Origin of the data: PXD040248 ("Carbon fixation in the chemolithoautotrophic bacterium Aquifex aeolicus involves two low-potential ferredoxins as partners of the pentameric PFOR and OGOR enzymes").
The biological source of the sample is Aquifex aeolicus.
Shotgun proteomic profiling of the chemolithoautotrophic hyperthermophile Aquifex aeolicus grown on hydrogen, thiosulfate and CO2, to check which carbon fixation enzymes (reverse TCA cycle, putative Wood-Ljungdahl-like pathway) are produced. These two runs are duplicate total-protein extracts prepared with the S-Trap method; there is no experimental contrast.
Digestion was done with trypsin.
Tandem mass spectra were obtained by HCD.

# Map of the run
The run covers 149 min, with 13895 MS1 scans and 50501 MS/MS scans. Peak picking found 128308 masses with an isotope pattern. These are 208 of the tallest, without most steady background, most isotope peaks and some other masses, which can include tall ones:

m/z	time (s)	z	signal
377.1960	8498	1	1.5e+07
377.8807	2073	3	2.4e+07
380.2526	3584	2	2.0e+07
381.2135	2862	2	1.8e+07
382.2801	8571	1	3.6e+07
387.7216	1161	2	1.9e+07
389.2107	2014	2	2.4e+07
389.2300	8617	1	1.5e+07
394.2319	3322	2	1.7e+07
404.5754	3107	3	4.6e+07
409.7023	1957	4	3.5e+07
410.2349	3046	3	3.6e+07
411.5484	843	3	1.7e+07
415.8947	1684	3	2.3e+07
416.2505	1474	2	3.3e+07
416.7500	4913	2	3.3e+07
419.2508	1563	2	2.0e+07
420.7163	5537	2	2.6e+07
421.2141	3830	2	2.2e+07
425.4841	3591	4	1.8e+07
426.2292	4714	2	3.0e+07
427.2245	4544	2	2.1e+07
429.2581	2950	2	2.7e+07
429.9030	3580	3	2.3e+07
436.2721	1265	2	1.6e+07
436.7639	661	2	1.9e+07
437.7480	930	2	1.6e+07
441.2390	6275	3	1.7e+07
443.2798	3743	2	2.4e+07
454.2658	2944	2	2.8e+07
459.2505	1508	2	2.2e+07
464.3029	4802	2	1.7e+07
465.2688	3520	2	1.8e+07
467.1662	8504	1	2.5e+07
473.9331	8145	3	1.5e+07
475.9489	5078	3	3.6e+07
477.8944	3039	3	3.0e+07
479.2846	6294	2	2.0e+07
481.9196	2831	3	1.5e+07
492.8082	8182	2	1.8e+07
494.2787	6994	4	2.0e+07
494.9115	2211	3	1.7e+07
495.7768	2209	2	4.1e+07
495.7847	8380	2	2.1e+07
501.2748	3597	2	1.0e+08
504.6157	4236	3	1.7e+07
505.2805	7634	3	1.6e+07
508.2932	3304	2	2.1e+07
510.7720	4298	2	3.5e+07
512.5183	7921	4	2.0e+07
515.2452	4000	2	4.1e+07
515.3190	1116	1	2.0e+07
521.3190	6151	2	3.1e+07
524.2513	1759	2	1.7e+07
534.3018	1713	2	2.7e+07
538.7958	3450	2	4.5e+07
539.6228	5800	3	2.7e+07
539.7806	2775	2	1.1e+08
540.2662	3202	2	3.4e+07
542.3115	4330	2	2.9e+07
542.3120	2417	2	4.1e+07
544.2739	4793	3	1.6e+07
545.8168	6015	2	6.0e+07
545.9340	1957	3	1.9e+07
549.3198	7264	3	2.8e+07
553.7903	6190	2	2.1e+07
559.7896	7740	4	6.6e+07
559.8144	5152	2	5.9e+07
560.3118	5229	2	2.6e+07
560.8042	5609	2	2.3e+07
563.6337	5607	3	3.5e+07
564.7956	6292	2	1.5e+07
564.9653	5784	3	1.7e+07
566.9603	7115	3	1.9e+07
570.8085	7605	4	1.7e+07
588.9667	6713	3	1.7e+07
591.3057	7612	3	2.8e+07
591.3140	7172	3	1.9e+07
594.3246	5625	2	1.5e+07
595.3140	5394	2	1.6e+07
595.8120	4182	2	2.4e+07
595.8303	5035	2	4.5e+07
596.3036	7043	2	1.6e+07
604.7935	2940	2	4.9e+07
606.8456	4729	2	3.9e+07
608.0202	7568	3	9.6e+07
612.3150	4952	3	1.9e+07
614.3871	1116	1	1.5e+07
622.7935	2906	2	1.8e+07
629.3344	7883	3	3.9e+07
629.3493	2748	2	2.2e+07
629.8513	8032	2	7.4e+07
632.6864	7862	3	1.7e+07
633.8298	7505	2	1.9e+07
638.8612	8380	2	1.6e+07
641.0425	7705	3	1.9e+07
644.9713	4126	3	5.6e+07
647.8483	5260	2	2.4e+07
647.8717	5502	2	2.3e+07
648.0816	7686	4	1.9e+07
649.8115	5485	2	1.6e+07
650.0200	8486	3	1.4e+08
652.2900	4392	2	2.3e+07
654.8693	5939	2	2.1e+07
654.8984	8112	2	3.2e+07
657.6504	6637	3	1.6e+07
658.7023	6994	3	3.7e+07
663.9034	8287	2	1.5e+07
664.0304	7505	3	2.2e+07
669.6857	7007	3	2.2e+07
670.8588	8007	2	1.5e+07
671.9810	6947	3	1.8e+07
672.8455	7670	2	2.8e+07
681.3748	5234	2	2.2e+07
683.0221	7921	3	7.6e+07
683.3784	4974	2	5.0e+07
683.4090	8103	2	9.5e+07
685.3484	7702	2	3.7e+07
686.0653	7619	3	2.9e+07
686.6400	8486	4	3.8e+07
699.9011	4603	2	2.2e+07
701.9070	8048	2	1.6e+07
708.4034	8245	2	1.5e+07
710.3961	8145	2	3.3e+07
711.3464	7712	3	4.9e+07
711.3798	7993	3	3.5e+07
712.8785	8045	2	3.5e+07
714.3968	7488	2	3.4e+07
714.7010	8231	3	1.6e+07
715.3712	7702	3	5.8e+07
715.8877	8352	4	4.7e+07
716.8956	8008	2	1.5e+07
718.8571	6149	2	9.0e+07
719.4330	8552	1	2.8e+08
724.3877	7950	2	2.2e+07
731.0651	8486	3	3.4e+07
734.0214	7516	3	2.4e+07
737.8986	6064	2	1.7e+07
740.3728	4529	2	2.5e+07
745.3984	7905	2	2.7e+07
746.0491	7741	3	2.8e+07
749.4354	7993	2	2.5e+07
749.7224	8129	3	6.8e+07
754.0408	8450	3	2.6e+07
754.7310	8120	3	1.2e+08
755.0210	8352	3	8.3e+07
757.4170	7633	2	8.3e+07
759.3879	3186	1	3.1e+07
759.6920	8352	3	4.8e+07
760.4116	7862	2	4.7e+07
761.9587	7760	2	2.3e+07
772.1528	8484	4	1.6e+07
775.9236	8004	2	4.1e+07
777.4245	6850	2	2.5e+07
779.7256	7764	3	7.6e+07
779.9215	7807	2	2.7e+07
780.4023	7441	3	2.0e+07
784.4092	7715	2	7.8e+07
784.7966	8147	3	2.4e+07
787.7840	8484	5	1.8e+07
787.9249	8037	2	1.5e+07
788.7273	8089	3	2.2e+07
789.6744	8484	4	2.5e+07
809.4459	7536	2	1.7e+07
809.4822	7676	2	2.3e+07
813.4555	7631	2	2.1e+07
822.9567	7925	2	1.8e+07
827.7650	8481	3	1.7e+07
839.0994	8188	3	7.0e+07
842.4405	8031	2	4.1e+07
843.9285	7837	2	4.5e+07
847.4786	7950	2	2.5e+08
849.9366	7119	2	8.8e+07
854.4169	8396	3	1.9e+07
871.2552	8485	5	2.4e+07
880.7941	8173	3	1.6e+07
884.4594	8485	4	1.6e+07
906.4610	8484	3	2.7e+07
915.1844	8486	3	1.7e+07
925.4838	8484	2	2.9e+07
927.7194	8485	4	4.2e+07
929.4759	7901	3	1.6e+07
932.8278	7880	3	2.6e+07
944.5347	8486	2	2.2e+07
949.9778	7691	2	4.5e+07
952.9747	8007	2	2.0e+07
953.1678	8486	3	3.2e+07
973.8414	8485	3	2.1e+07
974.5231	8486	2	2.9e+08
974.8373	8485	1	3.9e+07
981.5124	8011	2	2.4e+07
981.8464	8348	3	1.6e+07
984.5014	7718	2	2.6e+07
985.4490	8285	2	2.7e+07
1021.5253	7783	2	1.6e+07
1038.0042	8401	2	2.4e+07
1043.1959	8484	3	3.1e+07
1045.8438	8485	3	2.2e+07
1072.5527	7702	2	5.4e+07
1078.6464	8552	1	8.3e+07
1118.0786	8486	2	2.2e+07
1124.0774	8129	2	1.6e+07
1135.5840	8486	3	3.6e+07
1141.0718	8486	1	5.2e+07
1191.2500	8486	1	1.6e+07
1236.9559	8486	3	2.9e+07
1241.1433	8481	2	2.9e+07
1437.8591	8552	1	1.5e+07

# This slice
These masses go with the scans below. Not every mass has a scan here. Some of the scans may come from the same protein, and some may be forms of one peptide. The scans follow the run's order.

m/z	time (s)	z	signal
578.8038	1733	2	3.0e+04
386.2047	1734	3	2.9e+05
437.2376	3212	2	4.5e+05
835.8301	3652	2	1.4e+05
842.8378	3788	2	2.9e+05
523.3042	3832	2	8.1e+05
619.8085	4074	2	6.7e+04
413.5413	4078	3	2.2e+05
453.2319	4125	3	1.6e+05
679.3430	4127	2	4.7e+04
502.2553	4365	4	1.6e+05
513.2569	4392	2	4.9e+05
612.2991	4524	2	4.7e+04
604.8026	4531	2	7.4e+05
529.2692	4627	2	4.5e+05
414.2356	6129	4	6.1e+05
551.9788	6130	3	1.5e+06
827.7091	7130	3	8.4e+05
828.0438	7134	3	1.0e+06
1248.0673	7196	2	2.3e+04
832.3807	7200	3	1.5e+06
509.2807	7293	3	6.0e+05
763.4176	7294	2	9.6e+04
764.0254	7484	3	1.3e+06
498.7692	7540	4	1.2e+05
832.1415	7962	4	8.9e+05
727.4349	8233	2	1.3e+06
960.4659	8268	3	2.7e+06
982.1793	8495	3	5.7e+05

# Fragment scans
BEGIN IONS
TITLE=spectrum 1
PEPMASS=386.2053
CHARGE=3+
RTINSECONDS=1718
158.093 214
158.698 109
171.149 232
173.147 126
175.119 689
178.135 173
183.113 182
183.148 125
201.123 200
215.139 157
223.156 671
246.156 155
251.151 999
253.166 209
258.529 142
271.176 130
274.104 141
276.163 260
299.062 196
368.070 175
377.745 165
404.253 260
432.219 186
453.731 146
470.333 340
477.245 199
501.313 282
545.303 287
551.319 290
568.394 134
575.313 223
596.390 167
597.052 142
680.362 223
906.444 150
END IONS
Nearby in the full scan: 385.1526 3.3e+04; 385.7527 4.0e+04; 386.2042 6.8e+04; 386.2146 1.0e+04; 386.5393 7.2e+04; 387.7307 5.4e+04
Ion assignments: 404.253 [y3 +KEK], 551.319 [y4 +F], 276.163 [y4(2+)], 680.362 [y5 +E], 453.731 [y7(2+) +PE], 251.151 [b2 +HL], 477.245 [b4 +PE], 432.219 [b7-H2O(2+)], 223.156 [a2]
Top hit: HLPEEFKEK
Confidence: 0.98
Could also be: -

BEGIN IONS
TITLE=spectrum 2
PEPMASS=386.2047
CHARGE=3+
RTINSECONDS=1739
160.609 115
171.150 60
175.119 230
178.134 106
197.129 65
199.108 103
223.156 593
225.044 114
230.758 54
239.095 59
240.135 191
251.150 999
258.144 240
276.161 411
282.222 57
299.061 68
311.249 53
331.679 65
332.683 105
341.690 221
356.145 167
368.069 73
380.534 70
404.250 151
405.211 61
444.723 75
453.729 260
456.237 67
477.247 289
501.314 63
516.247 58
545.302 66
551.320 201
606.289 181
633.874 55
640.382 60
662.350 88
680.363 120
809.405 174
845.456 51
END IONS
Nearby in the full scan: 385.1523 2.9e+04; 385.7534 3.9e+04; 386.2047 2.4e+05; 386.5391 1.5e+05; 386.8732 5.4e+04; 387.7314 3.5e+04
The same precursor as scan 1 and at about the same time. Recurring here: scan 1's b2, b4, y3, y4, y5 and y7(2+).
Ion assignments: 404.250 [y3 +KEK], 551.320 [y4 +F], 680.363 [y5 +E], 809.405 [y6 +E], 405.211 [y6(2+)], 453.729 [y7(2+) +P], 251.150 [b2 +HL], 477.247 [b4 +PE], 606.289 [b5 +E], 258.144 [y2-H2O], 662.350 [y5-H2O], 331.679 [y5-H2O(2+)], 444.723 [y7-H2O(2+)], 223.156 [a2], 380.534 [precursor-NH3(3+)], 356.145 [PEE internal]
Top hit: HLPEEFKEK
Confidence: 0.99
Could also be: -

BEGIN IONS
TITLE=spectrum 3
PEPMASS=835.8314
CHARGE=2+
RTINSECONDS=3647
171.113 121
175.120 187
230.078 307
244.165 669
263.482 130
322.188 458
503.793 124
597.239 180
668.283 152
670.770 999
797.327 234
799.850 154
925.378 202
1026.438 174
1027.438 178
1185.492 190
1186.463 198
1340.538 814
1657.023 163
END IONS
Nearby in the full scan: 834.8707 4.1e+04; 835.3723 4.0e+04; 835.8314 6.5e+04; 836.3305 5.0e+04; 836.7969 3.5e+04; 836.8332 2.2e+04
Ion assignments: 175.120 [y1 +R], 322.188 [y2 +F], 668.283 [y5 +AC[Carbamidomethyl]D], 797.327 [y6 +E], 925.378 [y7 +Q], 1026.438 [y8 +T], 1186.463 [y9 +C[Carbamidomethyl]], 1340.538 [y11 +PG], 670.770 [y11(2+)], 230.078 [b2 +DN], 1027.438 [y8 isotope]
Top hit: DNTPGC[Carbamidomethyl]TQEAC[Carbamidomethyl]DFR
Confidence: 0.99
Could also be: -

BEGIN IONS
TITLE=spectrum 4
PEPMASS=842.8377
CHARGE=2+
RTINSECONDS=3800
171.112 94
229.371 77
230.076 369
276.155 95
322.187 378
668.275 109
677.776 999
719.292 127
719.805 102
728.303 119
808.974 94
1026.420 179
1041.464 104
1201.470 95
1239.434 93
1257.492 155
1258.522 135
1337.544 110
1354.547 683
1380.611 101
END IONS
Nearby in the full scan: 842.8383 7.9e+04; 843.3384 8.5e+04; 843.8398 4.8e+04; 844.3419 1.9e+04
Ion assignments: 322.187 [y2 +FR], 668.275 [y5 +AC[Carbamidomethyl]D], 1026.420 [y8 +TQE], 1257.492 [y10 +GC[Propionamide]], 1354.547 [y11 +P], 677.776 [y11(2+)], 728.303 [y12(2+) +T], 230.076 [b2 +DN], 719.292 [y12-H2O(2+)]
Top hit: DNTPGC[Propionamide]TQEAC[Carbamidomethyl]DFR
Confidence: 0.40
Could also be: -

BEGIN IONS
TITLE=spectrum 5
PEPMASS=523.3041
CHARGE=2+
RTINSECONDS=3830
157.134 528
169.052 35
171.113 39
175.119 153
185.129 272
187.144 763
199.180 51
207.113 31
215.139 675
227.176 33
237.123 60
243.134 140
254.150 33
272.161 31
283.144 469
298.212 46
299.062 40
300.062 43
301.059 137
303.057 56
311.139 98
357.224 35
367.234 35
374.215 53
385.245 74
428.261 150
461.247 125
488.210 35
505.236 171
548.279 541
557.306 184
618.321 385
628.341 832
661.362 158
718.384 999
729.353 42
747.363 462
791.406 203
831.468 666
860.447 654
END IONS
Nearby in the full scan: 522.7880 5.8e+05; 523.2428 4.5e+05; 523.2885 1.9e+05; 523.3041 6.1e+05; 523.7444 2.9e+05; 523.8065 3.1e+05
Ion assignments: 175.119 [y1 +R], 374.215 [y4 +GAA], 461.247 [y5 +S], 548.279 [y6 +S], 661.362 [y7 +I], 718.384 [y8 +G], 831.468 [y9 +I], 215.139 [b2 +TL], 385.245 [b4 +IG], 367.234 [b4-H2O], 187.144 [a2], 171.113 [IG internal], 199.180 [LI-CO internal], 227.176 [LI internal]
Top hit: TLIGISSGAAR
Confidence: 0.99
Could also be: -
Probable co-eluting peptide: AILEINSER [z=2] - 185.129 [b2], 298.212 [b3], 505.236 [y4], 618.321 [y5], 747.363 [y6], 860.447 [y7]

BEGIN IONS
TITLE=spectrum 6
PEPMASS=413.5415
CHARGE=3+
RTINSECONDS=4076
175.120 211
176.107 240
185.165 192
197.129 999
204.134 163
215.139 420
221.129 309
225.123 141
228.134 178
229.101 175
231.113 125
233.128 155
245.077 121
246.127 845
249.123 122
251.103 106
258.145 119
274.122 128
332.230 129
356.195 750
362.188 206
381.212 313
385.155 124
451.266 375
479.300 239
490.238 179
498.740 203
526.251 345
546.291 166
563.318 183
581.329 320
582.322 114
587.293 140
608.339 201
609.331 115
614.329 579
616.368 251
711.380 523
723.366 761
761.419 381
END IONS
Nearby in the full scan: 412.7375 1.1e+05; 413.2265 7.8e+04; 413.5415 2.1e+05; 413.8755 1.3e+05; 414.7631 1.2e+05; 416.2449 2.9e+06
Ion assignments: 204.134 [y2 +GK], 332.230 [y3 +K], 479.300 [y4 +F], 608.339 [y5 +E], 723.366 [y6 +D], 362.188 [y6(2+)], 498.740 [y8(2+) +C[Carbamidomethyl]I], 490.238 [y8-NH3(2+)], 546.291 [y9-H2O(2+)], 225.123 [b2-H2O], 385.155 [b3-H2O], 215.139 [a2]
Top hit: EIC[Carbamidomethyl]IDEFKGK
Confidence: 0.99
Could also be: -

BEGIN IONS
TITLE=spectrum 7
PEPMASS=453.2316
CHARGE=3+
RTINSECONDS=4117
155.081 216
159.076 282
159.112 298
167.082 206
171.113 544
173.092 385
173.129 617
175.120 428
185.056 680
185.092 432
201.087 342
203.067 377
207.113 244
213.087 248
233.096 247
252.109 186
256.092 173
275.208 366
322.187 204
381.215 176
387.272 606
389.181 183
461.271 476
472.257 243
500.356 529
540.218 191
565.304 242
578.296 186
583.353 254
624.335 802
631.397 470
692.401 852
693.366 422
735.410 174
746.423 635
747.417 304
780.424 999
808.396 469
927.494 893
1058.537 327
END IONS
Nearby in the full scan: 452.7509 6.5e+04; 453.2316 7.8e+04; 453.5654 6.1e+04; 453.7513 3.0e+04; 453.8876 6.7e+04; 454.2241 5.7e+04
Ion assignments: 275.208 [y2 +KK], 461.271 [y4 +GE], 624.335 [y5 +Y], 780.424 [y7 +GV], 927.494 [y8 +F], 1058.537 [y9 +M], 171.113 [b2 +VA]
Top hit: VAEMFGVYGEKK
Confidence: 0.99
Could also be: -

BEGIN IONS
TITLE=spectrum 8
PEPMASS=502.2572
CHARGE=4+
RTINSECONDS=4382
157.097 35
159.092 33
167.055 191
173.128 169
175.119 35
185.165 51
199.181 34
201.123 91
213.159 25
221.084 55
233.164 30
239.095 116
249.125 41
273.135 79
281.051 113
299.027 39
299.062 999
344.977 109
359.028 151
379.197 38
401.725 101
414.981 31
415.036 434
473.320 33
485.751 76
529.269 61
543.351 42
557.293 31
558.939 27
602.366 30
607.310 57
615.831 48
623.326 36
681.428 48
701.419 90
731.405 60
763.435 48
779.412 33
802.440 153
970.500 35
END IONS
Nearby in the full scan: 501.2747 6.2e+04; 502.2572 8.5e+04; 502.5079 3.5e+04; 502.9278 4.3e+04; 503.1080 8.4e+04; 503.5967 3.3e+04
Ion assignments: 970.500 [y9], 485.751 [y9(2+)], 529.269 [y10(2+) +S], 607.310 [y12(2+) +GV]
Top hit: EMGYVVIGVSPDSTASHKK via the M+1 peak
Confidence: 0.55
Could also be: -

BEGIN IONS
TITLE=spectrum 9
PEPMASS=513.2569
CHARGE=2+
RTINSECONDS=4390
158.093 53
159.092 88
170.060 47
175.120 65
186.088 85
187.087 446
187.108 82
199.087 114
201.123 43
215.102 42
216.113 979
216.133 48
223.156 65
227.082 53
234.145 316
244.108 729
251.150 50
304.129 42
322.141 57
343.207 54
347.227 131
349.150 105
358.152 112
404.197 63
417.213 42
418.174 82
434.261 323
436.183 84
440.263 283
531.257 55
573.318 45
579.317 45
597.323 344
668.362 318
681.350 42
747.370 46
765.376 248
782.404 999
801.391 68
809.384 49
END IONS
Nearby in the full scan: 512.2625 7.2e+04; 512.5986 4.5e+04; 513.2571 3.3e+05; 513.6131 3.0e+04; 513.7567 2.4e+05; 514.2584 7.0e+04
Ion assignments: 234.145 [y2 +SK], 347.227 [y3 +L], 434.261 [y4 +S], 597.323 [y5 +Y], 668.362 [y6 +A], 782.404 [y7 +N], 244.108 [b2 +GW], 358.152 [b3 +N], 216.133 [y2-H2O], 579.317 [y5-H2O], 765.376 [y7-NH3], 216.113 [a2], 158.093 [NA-CO internal], 186.088 [NA internal], 201.123 [SL internal], 304.129 [AYS-H2O internal], 322.141 [AYS internal], 349.150 [NAY internal], 436.183 [NAYS internal], 159.092 [immonium W]
Top hit: GWNAYSLSK
Confidence: 0.99
Could also be: -

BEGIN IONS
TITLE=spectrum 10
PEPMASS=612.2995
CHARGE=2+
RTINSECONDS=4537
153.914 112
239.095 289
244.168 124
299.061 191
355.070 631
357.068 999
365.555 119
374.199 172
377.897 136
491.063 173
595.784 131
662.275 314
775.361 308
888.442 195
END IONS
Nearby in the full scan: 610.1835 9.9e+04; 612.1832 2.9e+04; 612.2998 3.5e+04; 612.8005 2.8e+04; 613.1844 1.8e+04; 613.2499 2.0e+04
Ion assignments: 662.275 [y5], 775.361 [y6 +I], 888.442 [y7 +L]
Top hit: STFLID[Carbamidomethyl]EEGR
Confidence: 0.15
Could also be: STFLIDE[Carbamidomethyl]EGR 0.10; STFLIDEE[Carbamidomethyl]GR 0.10

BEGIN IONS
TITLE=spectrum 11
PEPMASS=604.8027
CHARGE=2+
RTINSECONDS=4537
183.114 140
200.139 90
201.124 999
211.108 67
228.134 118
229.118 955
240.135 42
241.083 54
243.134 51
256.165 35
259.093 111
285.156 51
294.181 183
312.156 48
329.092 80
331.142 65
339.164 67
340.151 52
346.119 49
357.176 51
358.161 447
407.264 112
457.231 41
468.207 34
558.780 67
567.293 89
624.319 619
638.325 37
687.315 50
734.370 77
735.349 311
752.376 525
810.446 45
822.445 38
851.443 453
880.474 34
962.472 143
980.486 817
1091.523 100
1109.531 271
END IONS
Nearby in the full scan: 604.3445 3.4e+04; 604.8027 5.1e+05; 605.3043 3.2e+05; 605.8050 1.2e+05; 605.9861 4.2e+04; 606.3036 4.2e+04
Ion assignments: 294.181 [y2 +FK], 407.264 [y3 +L], 567.293 [y4 +C[Carbamidomethyl]], 624.319 [y5 +G], 752.376 [y6 +Q], 851.443 [y7 +V], 980.486 [y8 +E], 1109.531 [y9 +E], 229.118 [b2 +VE], 358.161 [b3 +E], 457.231 [b4 +V], 735.349 [y6-NH3], 962.472 [y8-H2O], 1091.523 [y9-H2O], 211.108 [b2-H2O], 340.151 [b3-H2O], 201.124 [a2], 200.139 [VQ-CO internal], 228.134 [VQ internal], 241.083 [EE-H2O internal], 259.093 [EE internal], 285.156 [VQG internal], 331.142 [GC[Carbamidomethyl]L internal], 339.164 [EVQ-H2O internal], 346.119 [QGC[Carbamidomethyl] internal], 357.176 [EVQ internal]
Top hit: VEEVQGC[Carbamidomethyl]LFK
Confidence: 0.99
Could also be: -

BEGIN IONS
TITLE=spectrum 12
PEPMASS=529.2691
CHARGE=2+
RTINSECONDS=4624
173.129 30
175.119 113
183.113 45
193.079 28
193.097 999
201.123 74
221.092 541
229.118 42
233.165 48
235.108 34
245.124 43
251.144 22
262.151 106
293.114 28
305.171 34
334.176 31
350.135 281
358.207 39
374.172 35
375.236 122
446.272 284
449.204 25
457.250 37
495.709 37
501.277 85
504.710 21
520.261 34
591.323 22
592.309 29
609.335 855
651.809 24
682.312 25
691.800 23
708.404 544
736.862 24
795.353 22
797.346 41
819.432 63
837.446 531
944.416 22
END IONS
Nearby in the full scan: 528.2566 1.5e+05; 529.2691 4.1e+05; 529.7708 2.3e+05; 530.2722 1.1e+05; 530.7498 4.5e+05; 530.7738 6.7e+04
Ion assignments: 175.119 [y1 +R], 262.151 [y2 +S], 375.236 [y3 +L], 446.272 [y4 +A], 609.335 [y5 +Y], 305.171 [y5(2+)], 708.404 [y6 +V], 837.446 [y7 +E], 221.092 [b2 +GY], 350.135 [b3 +E], 449.204 [b4 +V], 245.124 [y2-NH3], 358.207 [y3-NH3], 591.323 [y5-H2O], 592.309 [y5-NH3], 819.432 [y7-H2O], 193.097 [a2], 520.261 [precursor-H2O(2+)], 173.129 [LS-CO internal], 183.113 [LS-H2O internal], 201.123 [LS internal], 229.118 [EV internal], 235.108 [YA internal], 293.114 [YE internal], 334.176 [VYA internal]
Top hit: GYEVYALSR
Confidence: 0.99
Could also be: -

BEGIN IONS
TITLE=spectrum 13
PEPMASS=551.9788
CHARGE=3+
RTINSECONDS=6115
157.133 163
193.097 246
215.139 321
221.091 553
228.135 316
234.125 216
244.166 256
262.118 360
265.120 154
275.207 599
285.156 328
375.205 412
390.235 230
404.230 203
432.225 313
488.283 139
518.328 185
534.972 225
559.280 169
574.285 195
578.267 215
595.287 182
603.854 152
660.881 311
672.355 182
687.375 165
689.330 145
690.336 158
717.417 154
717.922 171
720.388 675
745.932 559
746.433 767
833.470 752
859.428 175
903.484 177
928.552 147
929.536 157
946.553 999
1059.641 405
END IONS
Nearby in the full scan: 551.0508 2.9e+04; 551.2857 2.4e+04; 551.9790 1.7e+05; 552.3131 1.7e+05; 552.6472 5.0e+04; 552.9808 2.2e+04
Ion assignments: 275.207 [y2 +KK], 390.235 [y3 +D], 518.328 [y4 +K], 720.388 [y6 +SD], 833.470 [y7 +L], 946.553 [y8 +L], 1059.641 [y9 +I], 603.854 [y10(2+) +F], 660.881 [y11(2+) +N], 717.417 [y12(2+) +L], 745.932 [y13(2+) +G], 221.091 [b2 +YG], 595.287 [b5 +LNF], 928.552 [y8-H2O], 929.536 [y8-NH3], 578.267 [b5-NH3], 193.097 [a2], 228.135 [LN internal], 234.125 [NF-CO internal], 262.118 [NF internal], 285.156 [GLN internal], 432.225 [GLNF internal], 488.283 [LNFI internal], 717.922 [y12(2+) isotope], 746.433 [y13(2+) isotope]
Top hit: YGLNFILLSDKDKK
Confidence: 0.99
Could also be: -

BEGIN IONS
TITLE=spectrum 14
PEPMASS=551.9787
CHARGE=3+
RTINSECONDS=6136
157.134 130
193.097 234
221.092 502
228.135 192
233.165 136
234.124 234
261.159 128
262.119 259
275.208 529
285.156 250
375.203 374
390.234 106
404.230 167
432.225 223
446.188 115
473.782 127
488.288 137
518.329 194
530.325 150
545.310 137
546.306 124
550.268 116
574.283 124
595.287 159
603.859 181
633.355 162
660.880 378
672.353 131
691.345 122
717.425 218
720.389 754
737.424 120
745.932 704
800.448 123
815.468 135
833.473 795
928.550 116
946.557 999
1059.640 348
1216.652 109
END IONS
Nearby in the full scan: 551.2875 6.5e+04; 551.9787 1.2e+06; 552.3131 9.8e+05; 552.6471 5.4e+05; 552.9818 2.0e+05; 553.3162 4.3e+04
Same precursor as scan 13 and at about the same time. Shared peaks include scan 13's y6, y7, y8, y9, y10(2+), y11(2+), y12(2+) and y13(2+).
Ion assignments: 275.208 [y2 +KK], 390.234 [y3 +D], 518.329 [y4 +K], 633.355 [y5 +D], 720.389 [y6 +S], 833.473 [y7 +L], 946.557 [y8 +L], 473.782 [y8(2+)], 1059.640 [y9 +I], 530.325 [y9(2+)], 603.859 [y10(2+) +F], 660.880 [y11(2+) +N], 717.425 [y12(2+) +L], 745.932 [y13(2+) +G], 221.092 [b2 +YG], 595.287 [b5 +LNF], 815.468 [y7-H2O], 928.550 [y8-H2O], 737.424 [y13-NH3(2+)], 691.345 [b6-NH3], 193.097 [a2], 546.306 [precursor-NH3(3+)], 228.135 [LN internal], 233.165 [FI-CO internal], 234.124 [NF-CO internal], 261.159 [FI internal], 262.119 [NF internal], 285.156 [GLN internal], 375.203 [LNF internal], 432.225 [GLNF internal], 446.188 [SDKD internal], 488.288 [LNFI internal]
Top hit: YGLNFILLSDKDKK
Confidence: 0.99
Could also be: -

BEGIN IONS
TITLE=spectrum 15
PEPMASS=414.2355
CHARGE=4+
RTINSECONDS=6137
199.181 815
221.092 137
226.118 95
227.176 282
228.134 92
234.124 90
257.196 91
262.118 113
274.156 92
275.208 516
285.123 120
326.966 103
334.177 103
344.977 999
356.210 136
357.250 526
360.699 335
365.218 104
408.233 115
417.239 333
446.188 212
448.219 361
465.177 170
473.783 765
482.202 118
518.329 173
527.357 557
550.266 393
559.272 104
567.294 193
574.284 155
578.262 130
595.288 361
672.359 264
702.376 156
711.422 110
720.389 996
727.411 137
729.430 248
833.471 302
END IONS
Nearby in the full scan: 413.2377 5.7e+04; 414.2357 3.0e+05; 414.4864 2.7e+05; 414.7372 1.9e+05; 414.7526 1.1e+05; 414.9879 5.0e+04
The same neutral mass as scan 14, in a different charge state and at about the same time. Shared peaks include that scan's b2, b5, y2, y4, y6, y7 and y8(2+).
Ion assignments: 275.208 [y2 +KK], 518.329 [y4 +KD], 720.389 [y6 +SD], 360.699 [y6(2+)], 833.471 [y7 +L], 417.239 [y7(2+)], 473.783 [y8(2+) +L], 221.092 [b2 +YG], 334.177 [b3 +L], 448.219 [b4 +N], 595.288 [b5 +F], 257.196 [y2-H2O], 702.376 [y6-H2O], 408.233 [y7-H2O(2+)], 578.262 [b5-NH3], 567.294 [a5], 199.181 [IL-CO internal], 227.176 [IL internal], 228.134 [LN internal], 234.124 [NF-CO internal], 262.118 [NF internal], 446.188 [SDKD internal]
Top hit: YGLNFILLSDKDKK
Confidence: 0.99
Could also be: -

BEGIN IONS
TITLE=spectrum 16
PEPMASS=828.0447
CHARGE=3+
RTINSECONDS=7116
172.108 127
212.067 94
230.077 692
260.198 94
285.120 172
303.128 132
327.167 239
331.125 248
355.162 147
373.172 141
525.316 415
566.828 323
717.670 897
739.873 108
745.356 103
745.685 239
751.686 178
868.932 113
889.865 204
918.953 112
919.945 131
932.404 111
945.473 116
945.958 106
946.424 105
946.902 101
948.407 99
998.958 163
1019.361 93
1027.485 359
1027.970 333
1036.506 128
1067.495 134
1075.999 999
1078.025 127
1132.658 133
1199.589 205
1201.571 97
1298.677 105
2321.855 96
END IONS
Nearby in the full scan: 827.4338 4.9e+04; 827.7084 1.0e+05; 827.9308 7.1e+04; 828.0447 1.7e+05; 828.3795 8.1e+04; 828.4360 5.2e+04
Ion assignments: 260.198 [y2 +LK], 1132.658 [y9], 566.828 [y9(2+)], 739.873 [y12(2+) +AC[Carbamidomethyl]D], 918.953 [y15(2+) +TQE], 998.958 [y16(2+) +C[Carbamidomethyl]], 1027.485 [y17(2+) +G], 1075.999 [y18(2+) +P], 717.670 [y18(3+)], 230.077 [b2 +DN], 331.125 [b3 +T], 1067.495 [y18-NH3(2+)], 212.067 [b2-H2O], 303.128 [a3]
Top hit: DNTPGC[Carbamidomethyl]TQEAC[Carbamidomethyl]DFRDNLNLLK via the M+1 peak
Confidence: 0.90
Could also be: -

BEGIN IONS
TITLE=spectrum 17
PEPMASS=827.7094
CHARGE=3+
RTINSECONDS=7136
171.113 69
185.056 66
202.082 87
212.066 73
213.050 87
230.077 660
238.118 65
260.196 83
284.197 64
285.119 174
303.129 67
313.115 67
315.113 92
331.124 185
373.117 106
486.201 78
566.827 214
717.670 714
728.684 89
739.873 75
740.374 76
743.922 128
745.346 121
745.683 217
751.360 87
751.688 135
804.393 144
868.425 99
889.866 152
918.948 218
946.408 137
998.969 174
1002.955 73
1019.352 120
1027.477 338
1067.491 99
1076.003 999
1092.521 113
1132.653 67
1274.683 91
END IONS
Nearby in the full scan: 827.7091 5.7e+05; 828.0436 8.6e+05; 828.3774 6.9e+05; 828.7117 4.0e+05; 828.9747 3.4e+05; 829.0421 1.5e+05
Compared with scan 3, the neutral mass is about 810.46 Da heavier. Recurring here: scan 3's b2. Moved by the same mass, divided by the ion's charge: that scan's y2 to 1132.653 (y9 here), y11(2+) to 1076.003 (y18(2+) here).
Ion assignments: 260.196 [y2 +LK], 1132.653 [y9], 566.827 [y9(2+)], 739.873 [y12(2+) +AC[Carbamidomethyl]D], 804.393 [y13(2+) +E], 868.425 [y14(2+) +Q], 918.948 [y15(2+) +T], 998.969 [y16(2+) +C[Carbamidomethyl]], 1027.477 [y17(2+) +G], 1076.003 [y18(2+) +P], 717.670 [y18(3+)], 230.077 [b2 +DN], 331.124 [b3 +T], 1067.491 [y18-NH3(2+)], 212.066 [b2-H2O], 213.050 [b2-NH3], 313.115 [b3-H2O], 202.082 [a2], 303.129 [a3], 315.113 [PGC[Carbamidomethyl] internal], 740.374 [y12(2+) isotope]
Top hit: DNTPGC[Carbamidomethyl]TQEAC[Carbamidomethyl]DFRDNLNLLK
Confidence: 0.99
Could also be: -

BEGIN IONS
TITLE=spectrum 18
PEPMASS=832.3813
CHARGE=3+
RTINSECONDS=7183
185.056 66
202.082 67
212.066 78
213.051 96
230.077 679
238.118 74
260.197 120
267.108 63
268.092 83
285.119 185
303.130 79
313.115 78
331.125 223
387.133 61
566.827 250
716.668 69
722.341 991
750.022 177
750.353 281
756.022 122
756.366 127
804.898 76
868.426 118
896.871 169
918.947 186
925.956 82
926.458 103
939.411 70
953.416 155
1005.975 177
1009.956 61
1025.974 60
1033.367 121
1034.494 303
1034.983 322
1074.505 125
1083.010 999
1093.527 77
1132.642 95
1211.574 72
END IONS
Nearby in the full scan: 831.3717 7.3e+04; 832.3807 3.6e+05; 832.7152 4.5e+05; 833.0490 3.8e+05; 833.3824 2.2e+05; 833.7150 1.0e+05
Ion assignments: 260.197 [y2 +LK], 1132.642 [y9], 566.827 [y9(2+)], 868.426 [y14(2+)], 918.947 [y15(2+) +T], 1005.975 [y16(2+) +C[Propionamide]], 1083.010 [y18(2+) +PG], 722.341 [y18(3+)], 756.022 [y19(3+) +T], 230.077 [b2 +DN], 331.125 [b3 +T], 1025.974 [y17-NH3(2+)], 1074.505 [y18-NH3(2+)], 212.066 [b2-H2O], 213.051 [b2-NH3], 313.115 [b3-H2O], 202.082 [a2], 303.130 [a3]
Top hit: DNTPGC[Propionamide]TQEAC[Carbamidomethyl]DFRDNLNLLK
Confidence: 0.40
Could also be: -

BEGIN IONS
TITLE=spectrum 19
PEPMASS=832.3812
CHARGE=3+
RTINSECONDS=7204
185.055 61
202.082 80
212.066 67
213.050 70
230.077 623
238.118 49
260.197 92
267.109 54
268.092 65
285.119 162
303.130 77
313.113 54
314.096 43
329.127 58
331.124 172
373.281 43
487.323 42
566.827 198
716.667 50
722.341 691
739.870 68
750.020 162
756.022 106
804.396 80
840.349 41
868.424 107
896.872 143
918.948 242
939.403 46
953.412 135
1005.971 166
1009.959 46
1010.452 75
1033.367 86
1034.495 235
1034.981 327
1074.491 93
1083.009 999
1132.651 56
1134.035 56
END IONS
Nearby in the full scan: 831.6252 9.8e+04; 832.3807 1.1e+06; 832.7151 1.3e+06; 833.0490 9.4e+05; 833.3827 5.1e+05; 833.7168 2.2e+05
Relative to scan 17, this peptide measures about 14.02 Da heavier. Recurring here: that scan's b3, y2, y9, y9(2+), y12(2+), y13(2+), y14(2+) and y15(2+). Shifted by that mass, divided by the ion's charge: scan 17's y16(2+) to 1005.971, y18(2+) to 1083.009, y18(3+) to 722.341.
Ion assignments: 260.197 [y2 +LK], 373.281 [y3 +L], 487.323 [y4 +N], 1132.651 [y9], 566.827 [y9(2+)], 739.870 [y12(2+) +AC[Carbamidomethyl]D], 804.396 [y13(2+) +E], 868.424 [y14(2+) +Q], 918.948 [y15(2+) +T], 1005.971 [y16(2+) +C[Propionamide]], 1083.009 [y18(2+) +PG], 722.341 [y18(3+)], 756.022 [y19(3+) +T], 230.077 [b2 +DN], 331.124 [b3 +T], 1074.491 [y18-NH3(2+)], 212.066 [b2-H2O], 213.050 [b2-NH3], 313.113 [b3-H2O], 314.096 [b3-NH3], 202.082 [a2], 303.130 [a3], 329.127 [PGC[Propionamide] internal]
Top hit: DNTPGC[Propionamide]TQEAC[Carbamidomethyl]DFRDNLNLLK
Confidence: 0.90
Could also be: -

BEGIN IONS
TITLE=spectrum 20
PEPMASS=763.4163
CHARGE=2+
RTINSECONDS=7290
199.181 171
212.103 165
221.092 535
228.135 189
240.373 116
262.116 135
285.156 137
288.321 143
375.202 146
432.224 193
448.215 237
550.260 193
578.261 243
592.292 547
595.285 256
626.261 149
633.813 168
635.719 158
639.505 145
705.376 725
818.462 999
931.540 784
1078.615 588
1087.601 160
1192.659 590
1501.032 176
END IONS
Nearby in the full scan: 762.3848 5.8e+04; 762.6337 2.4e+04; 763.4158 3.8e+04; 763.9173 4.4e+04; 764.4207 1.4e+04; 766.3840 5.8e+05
Against scan 15, this peptide measures about 128.09 Da lighter. The peaks in common include that scan's b2, b4 and b5. Shifted by that mass: scan 15's y6 to 592.292 (y5 here), y7 to 705.376 (y6 here).
Ion assignments: 592.292 [y5], 705.376 [y6 +L], 818.462 [y7 +L], 931.540 [y8 +I], 1078.615 [y9 +F], 1192.659 [y10 +N], 221.092 [b2 +YG], 448.215 [b4 +LN], 595.285 [b5 +F], 578.261 [b5-NH3], 228.135 [LN internal], 262.116 [NF internal], 285.156 [GLN internal], 375.202 [LNF internal], 432.224 [GLNF internal]
Top hit: YGLNFILLSDKDK
Confidence: 0.99
Could also be: -

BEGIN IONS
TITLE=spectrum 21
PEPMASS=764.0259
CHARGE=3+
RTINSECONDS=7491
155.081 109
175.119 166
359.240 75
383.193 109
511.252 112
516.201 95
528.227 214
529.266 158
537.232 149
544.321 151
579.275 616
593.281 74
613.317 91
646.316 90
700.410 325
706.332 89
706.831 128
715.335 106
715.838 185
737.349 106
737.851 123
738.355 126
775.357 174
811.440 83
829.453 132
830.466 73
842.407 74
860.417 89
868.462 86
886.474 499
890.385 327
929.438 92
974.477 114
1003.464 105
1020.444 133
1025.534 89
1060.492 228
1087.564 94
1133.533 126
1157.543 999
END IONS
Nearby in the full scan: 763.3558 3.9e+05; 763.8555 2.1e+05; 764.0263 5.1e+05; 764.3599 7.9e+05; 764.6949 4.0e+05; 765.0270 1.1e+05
Ion assignments: 175.119 [y1 +R], 646.316 [y5], 775.357 [y6 +E], 890.385 [y7 +D], 1003.464 [y8 +I], 1060.492 [y9 +G], 1157.543 [y10 +P], 579.275 [y10(2+)], 715.838 [y12(2+) +C[Carbamidomethyl]L], 529.266 [b5], 860.417 [b8 +PSF], 1020.444 [b9 +C[Carbamidomethyl]], 1133.533 [b10 +L], 706.831 [y12-H2O(2+)], 511.252 [b5-H2O], 842.407 [b8-H2O], 155.081 [PG internal], 383.193 [PGID internal]
Top hit: EGDKVPSFC[Carbamidomethyl]LPGIDEEVNER
Confidence: 0.99
Could also be: -

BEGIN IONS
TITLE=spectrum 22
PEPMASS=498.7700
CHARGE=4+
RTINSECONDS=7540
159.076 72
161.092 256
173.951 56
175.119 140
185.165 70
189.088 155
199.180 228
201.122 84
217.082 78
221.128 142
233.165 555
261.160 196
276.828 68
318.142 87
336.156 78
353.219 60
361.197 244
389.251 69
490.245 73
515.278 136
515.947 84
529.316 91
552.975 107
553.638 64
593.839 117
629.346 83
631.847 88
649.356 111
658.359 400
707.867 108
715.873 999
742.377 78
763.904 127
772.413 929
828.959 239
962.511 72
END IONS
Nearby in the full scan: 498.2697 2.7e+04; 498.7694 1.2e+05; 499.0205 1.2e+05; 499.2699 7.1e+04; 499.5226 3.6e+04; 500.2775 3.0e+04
Ion assignments: 175.119 [y1 +R], 361.197 [y2 +W], 490.245 [y3 +E], 529.316 [y8(2+)], 353.219 [y8(3+)], 593.839 [y9(2+) +E], 658.359 [y10(2+) +E], 715.873 [y11(2+) +D], 772.413 [y12(2+) +I], 515.278 [y12(3+)], 828.959 [y13(2+) +L], 552.975 [y13(3+)], 189.088 [b2 +ST], 336.156 [b3 +F], 649.356 [y10-H2O(2+)], 763.904 [y12-NH3(2+)], 318.142 [b3-H2O], 161.092 [a2], 233.165 [FL-CO internal], 261.160 [FL internal]
Top hit: STFLIDEEGRIIKEWR
Confidence: 0.99
Could also be: -

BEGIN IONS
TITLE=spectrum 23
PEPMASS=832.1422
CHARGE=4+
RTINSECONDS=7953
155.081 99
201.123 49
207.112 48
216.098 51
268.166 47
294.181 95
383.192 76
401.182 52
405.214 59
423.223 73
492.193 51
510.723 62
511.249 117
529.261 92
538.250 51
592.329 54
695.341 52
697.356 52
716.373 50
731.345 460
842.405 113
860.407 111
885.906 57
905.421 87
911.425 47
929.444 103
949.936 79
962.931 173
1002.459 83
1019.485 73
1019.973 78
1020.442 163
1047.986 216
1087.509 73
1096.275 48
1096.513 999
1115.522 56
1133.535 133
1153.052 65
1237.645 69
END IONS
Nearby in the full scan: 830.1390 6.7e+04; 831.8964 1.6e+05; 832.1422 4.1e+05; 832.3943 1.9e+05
Ion assignments: 294.181 [y2 +FK], 423.223 [y3 +E], 538.250 [y4 +D], 905.421 [y14(2+)], 962.931 [y15(2+) +D], 1019.485 [y16(2+) +I], 1047.986 [y17(2+) +G], 1096.513 [y18(2+) +P], 731.345 [y18(3+)], 1153.052 [y19(2+) +L], 529.261 [b5], 860.407 [b8 +PSF], 1020.442 [b9 +C[Carbamidomethyl]], 510.723 [b9(2+)], 1133.535 [b10 +L], 405.214 [y3-H2O], 1087.509 [y18-H2O(2+)], 511.249 [b5-H2O], 695.341 [b7-H2O], 842.405 [b8-H2O], 1115.522 [b10-H2O], 155.081 [PG internal], 268.166 [LPG internal], 383.192 [PGID internal], 492.193 [PSFC[Carbamidomethyl] internal]
Top hit: EGDKVPSFC[Carbamidomethyl]LPGIDEEVNEREIC[Carbamidomethyl]IDEFK via the M+1 peak
Confidence: 0.90
Could also be: -

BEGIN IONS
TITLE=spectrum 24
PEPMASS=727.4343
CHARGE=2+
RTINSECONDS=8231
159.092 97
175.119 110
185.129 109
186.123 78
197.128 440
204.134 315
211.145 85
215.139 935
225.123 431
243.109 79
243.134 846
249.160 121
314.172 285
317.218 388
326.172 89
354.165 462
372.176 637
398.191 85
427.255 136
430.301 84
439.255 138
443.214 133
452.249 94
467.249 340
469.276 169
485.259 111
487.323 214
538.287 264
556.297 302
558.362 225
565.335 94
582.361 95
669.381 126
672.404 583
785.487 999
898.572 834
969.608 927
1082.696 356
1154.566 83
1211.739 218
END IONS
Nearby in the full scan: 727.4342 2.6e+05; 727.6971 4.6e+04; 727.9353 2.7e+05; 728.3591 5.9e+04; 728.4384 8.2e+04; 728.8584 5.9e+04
Ion assignments: 204.134 [y2 +GK], 317.218 [y3 +L], 430.301 [y4 +I], 487.323 [y5 +G], 558.362 [y6 +A], 672.404 [y7 +N], 785.487 [y8 +L], 898.572 [y9 +I], 969.608 [y10 +A], 1082.696 [y11 +L], 1211.739 [y12 +E], 243.134 [b2 +EL], 372.176 [b3 +E], 485.259 [b4 +L], 556.297 [b5 +A], 669.381 [b6 +I], 186.123 [y2-H2O], 225.123 [b2-H2O], 354.165 [b3-H2O], 467.249 [b4-H2O], 538.287 [b5-H2O], 215.139 [a2], 185.129 [LA internal], 243.109 [NAG internal], 314.172 [ELA internal], 427.255 [LELA internal]
Top hit: ELELAILNAGILGK
Confidence: 0.99
Could also be: -

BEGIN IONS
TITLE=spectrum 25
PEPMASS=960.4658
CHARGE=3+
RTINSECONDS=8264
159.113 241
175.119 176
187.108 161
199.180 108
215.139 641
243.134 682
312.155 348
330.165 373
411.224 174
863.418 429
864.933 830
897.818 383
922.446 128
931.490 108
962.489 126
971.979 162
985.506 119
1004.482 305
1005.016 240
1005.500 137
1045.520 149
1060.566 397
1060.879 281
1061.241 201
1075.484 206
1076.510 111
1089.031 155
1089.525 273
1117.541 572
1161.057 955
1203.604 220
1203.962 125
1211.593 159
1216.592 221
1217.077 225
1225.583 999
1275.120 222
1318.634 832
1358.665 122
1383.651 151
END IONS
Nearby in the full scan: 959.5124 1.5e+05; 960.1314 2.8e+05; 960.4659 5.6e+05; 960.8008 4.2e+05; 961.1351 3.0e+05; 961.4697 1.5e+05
Ion assignments: 175.119 [y1 +R], 985.506 [y7], 1211.593 [y9 +PE], 1358.665 [y10 +F], 864.933 [y13(2+) +VRD], 922.446 [y14(2+) +D], 971.979 [y15(2+) +V], 1045.520 [y16(2+) +F], 1089.031 [y17(2+) +S], 1117.541 [y18(2+) +G], 1161.057 [y19(2+) +S], 1225.583 [y20(2+) +E], 1275.120 [y21(2+) +V], 1318.634 [y22(2+) +S], 243.134 [b2 +LE], 330.165 [b3 +S], 312.155 [b3-H2O], 411.224 [b4-H2O], 215.139 [a2], 159.113 [SV-CO internal], 187.108 [SV internal], 1089.525 [y17(2+) isotope]
Top hit: LESVESGSFVDVRDFPEYEEYILR via the M+1 peak
Confidence: 0.99
Could also be: -

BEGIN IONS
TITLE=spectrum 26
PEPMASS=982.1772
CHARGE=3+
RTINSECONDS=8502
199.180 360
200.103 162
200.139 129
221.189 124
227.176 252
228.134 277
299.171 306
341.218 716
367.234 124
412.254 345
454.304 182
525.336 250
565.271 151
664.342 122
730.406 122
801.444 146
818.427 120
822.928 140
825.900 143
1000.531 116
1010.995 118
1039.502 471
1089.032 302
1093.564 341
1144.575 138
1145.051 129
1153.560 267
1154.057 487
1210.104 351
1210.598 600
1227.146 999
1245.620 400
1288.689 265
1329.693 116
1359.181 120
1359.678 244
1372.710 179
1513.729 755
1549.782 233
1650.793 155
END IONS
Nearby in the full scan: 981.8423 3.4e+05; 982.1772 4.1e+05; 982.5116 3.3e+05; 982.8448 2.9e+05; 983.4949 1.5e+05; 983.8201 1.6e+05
Ion assignments: none
Top hit: no peptide assigned
A peptide near this m/z would explain some peaks: IINLALEVGADAIHPGYGFLAENAEFAK [z=3] - 227.176 [b2], 341.218 [b3], 454.304 [b4], 525.336 [b5], 1513.729 [y14], 1650.793 [y15]

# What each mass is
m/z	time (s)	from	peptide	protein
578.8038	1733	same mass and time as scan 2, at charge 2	HLPEEFKEK	adh2
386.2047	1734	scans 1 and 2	HLPEEFKEK	adh2
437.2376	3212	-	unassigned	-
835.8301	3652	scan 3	DNTPGC[Carbamidomethyl]TQEAC[Carbamidomethyl]DFR	thioredoxin-dependent peroxiredoxin (O66785)
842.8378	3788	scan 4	DNTPGC[Propionamide]TQEAC[Carbamidomethyl]DFR (only a guess)	thioredoxin-dependent peroxiredoxin (O66785), if the peptide is right
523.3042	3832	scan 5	TLIGISSGAAR	adh2
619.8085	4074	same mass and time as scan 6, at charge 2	EIC[Carbamidomethyl]IDEFKGK	thioredoxin-dependent peroxiredoxin (O66785)
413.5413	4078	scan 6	EIC[Carbamidomethyl]IDEFKGK	thioredoxin-dependent peroxiredoxin (O66785)
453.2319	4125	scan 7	VAEMFGVYGEKK	thioredoxin-dependent peroxiredoxin (O66785)
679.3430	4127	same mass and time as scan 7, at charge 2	VAEMFGVYGEKK	thioredoxin-dependent peroxiredoxin (O66785)
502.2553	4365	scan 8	EMGYVVIGVSPDSTASHKK via the M+1 peak (uncertain)	thioredoxin-dependent peroxiredoxin (O66785), if the peptide is right
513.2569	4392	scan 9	GWNAYSLSK	adh2
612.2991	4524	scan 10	STFLID[Carbamidomethyl]EEGR (only a guess)	thioredoxin-dependent peroxiredoxin (O66785), if the peptide is right
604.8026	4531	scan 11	VEEVQGC[Carbamidomethyl]LFK	adh2
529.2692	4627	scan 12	GYEVYALSR	adh2
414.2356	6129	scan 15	YGLNFILLSDKDKK	thioredoxin-dependent peroxiredoxin (O66785)
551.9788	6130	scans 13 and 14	YGLNFILLSDKDKK	thioredoxin-dependent peroxiredoxin (O66785)
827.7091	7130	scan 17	DNTPGC[Carbamidomethyl]TQEAC[Carbamidomethyl]DFRDNLNLLK	thioredoxin-dependent peroxiredoxin (O66785)
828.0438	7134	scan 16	DNTPGC[Carbamidomethyl]TQEAC[Carbamidomethyl]DFRDNLNLLK via the M+1 peak	thioredoxin-dependent peroxiredoxin (O66785)
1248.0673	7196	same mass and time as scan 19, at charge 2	DNTPGC[Propionamide]TQEAC[Carbamidomethyl]DFRDNLNLLK	thioredoxin-dependent peroxiredoxin (O66785)
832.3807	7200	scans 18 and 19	DNTPGC[Propionamide]TQEAC[Carbamidomethyl]DFRDNLNLLK	thioredoxin-dependent peroxiredoxin (O66785)
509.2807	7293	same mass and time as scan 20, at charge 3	YGLNFILLSDKDK	thioredoxin-dependent peroxiredoxin (O66785)
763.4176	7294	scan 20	YGLNFILLSDKDK	thioredoxin-dependent peroxiredoxin (O66785)
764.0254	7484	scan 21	EGDKVPSFC[Carbamidomethyl]LPGIDEEVNER	thioredoxin-dependent peroxiredoxin (O66785)
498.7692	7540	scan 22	STFLIDEEGRIIKEWR	thioredoxin-dependent peroxiredoxin (O66785)
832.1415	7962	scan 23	EGDKVPSFC[Carbamidomethyl]LPGIDEEVNEREIC[Carbamidomethyl]IDEFK via the M+1 peak	thioredoxin-dependent peroxiredoxin (O66785)
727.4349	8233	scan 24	ELELAILNAGILGK	adh2
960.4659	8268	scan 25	LESVESGSFVDVRDFPEYEEYILR via the M+1 peak	adh2
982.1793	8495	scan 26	unassigned	-

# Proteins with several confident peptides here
- Scans 1, 2, 5, 9, 11, 12, 24 and 25: 7 peptides of Alcohol dehydrogenase (adh2, O67285). These scans cover residues 24-41, 52-61, 68-81, 120-130, 135-143 and 214-237 of its 241 residues.
- Scans 3, 6, 7, 13, 14, 15, 16, 17, 19, 20, 21, 22 and 23: 9 peptides of thioredoxin-dependent peroxiredoxin (aq_495, O66785). These scans cover residues 4-33, 43-63, 87-112 and 124-139 of its 161 residues. Scans 4, 8, 10 and 18 may belong here too.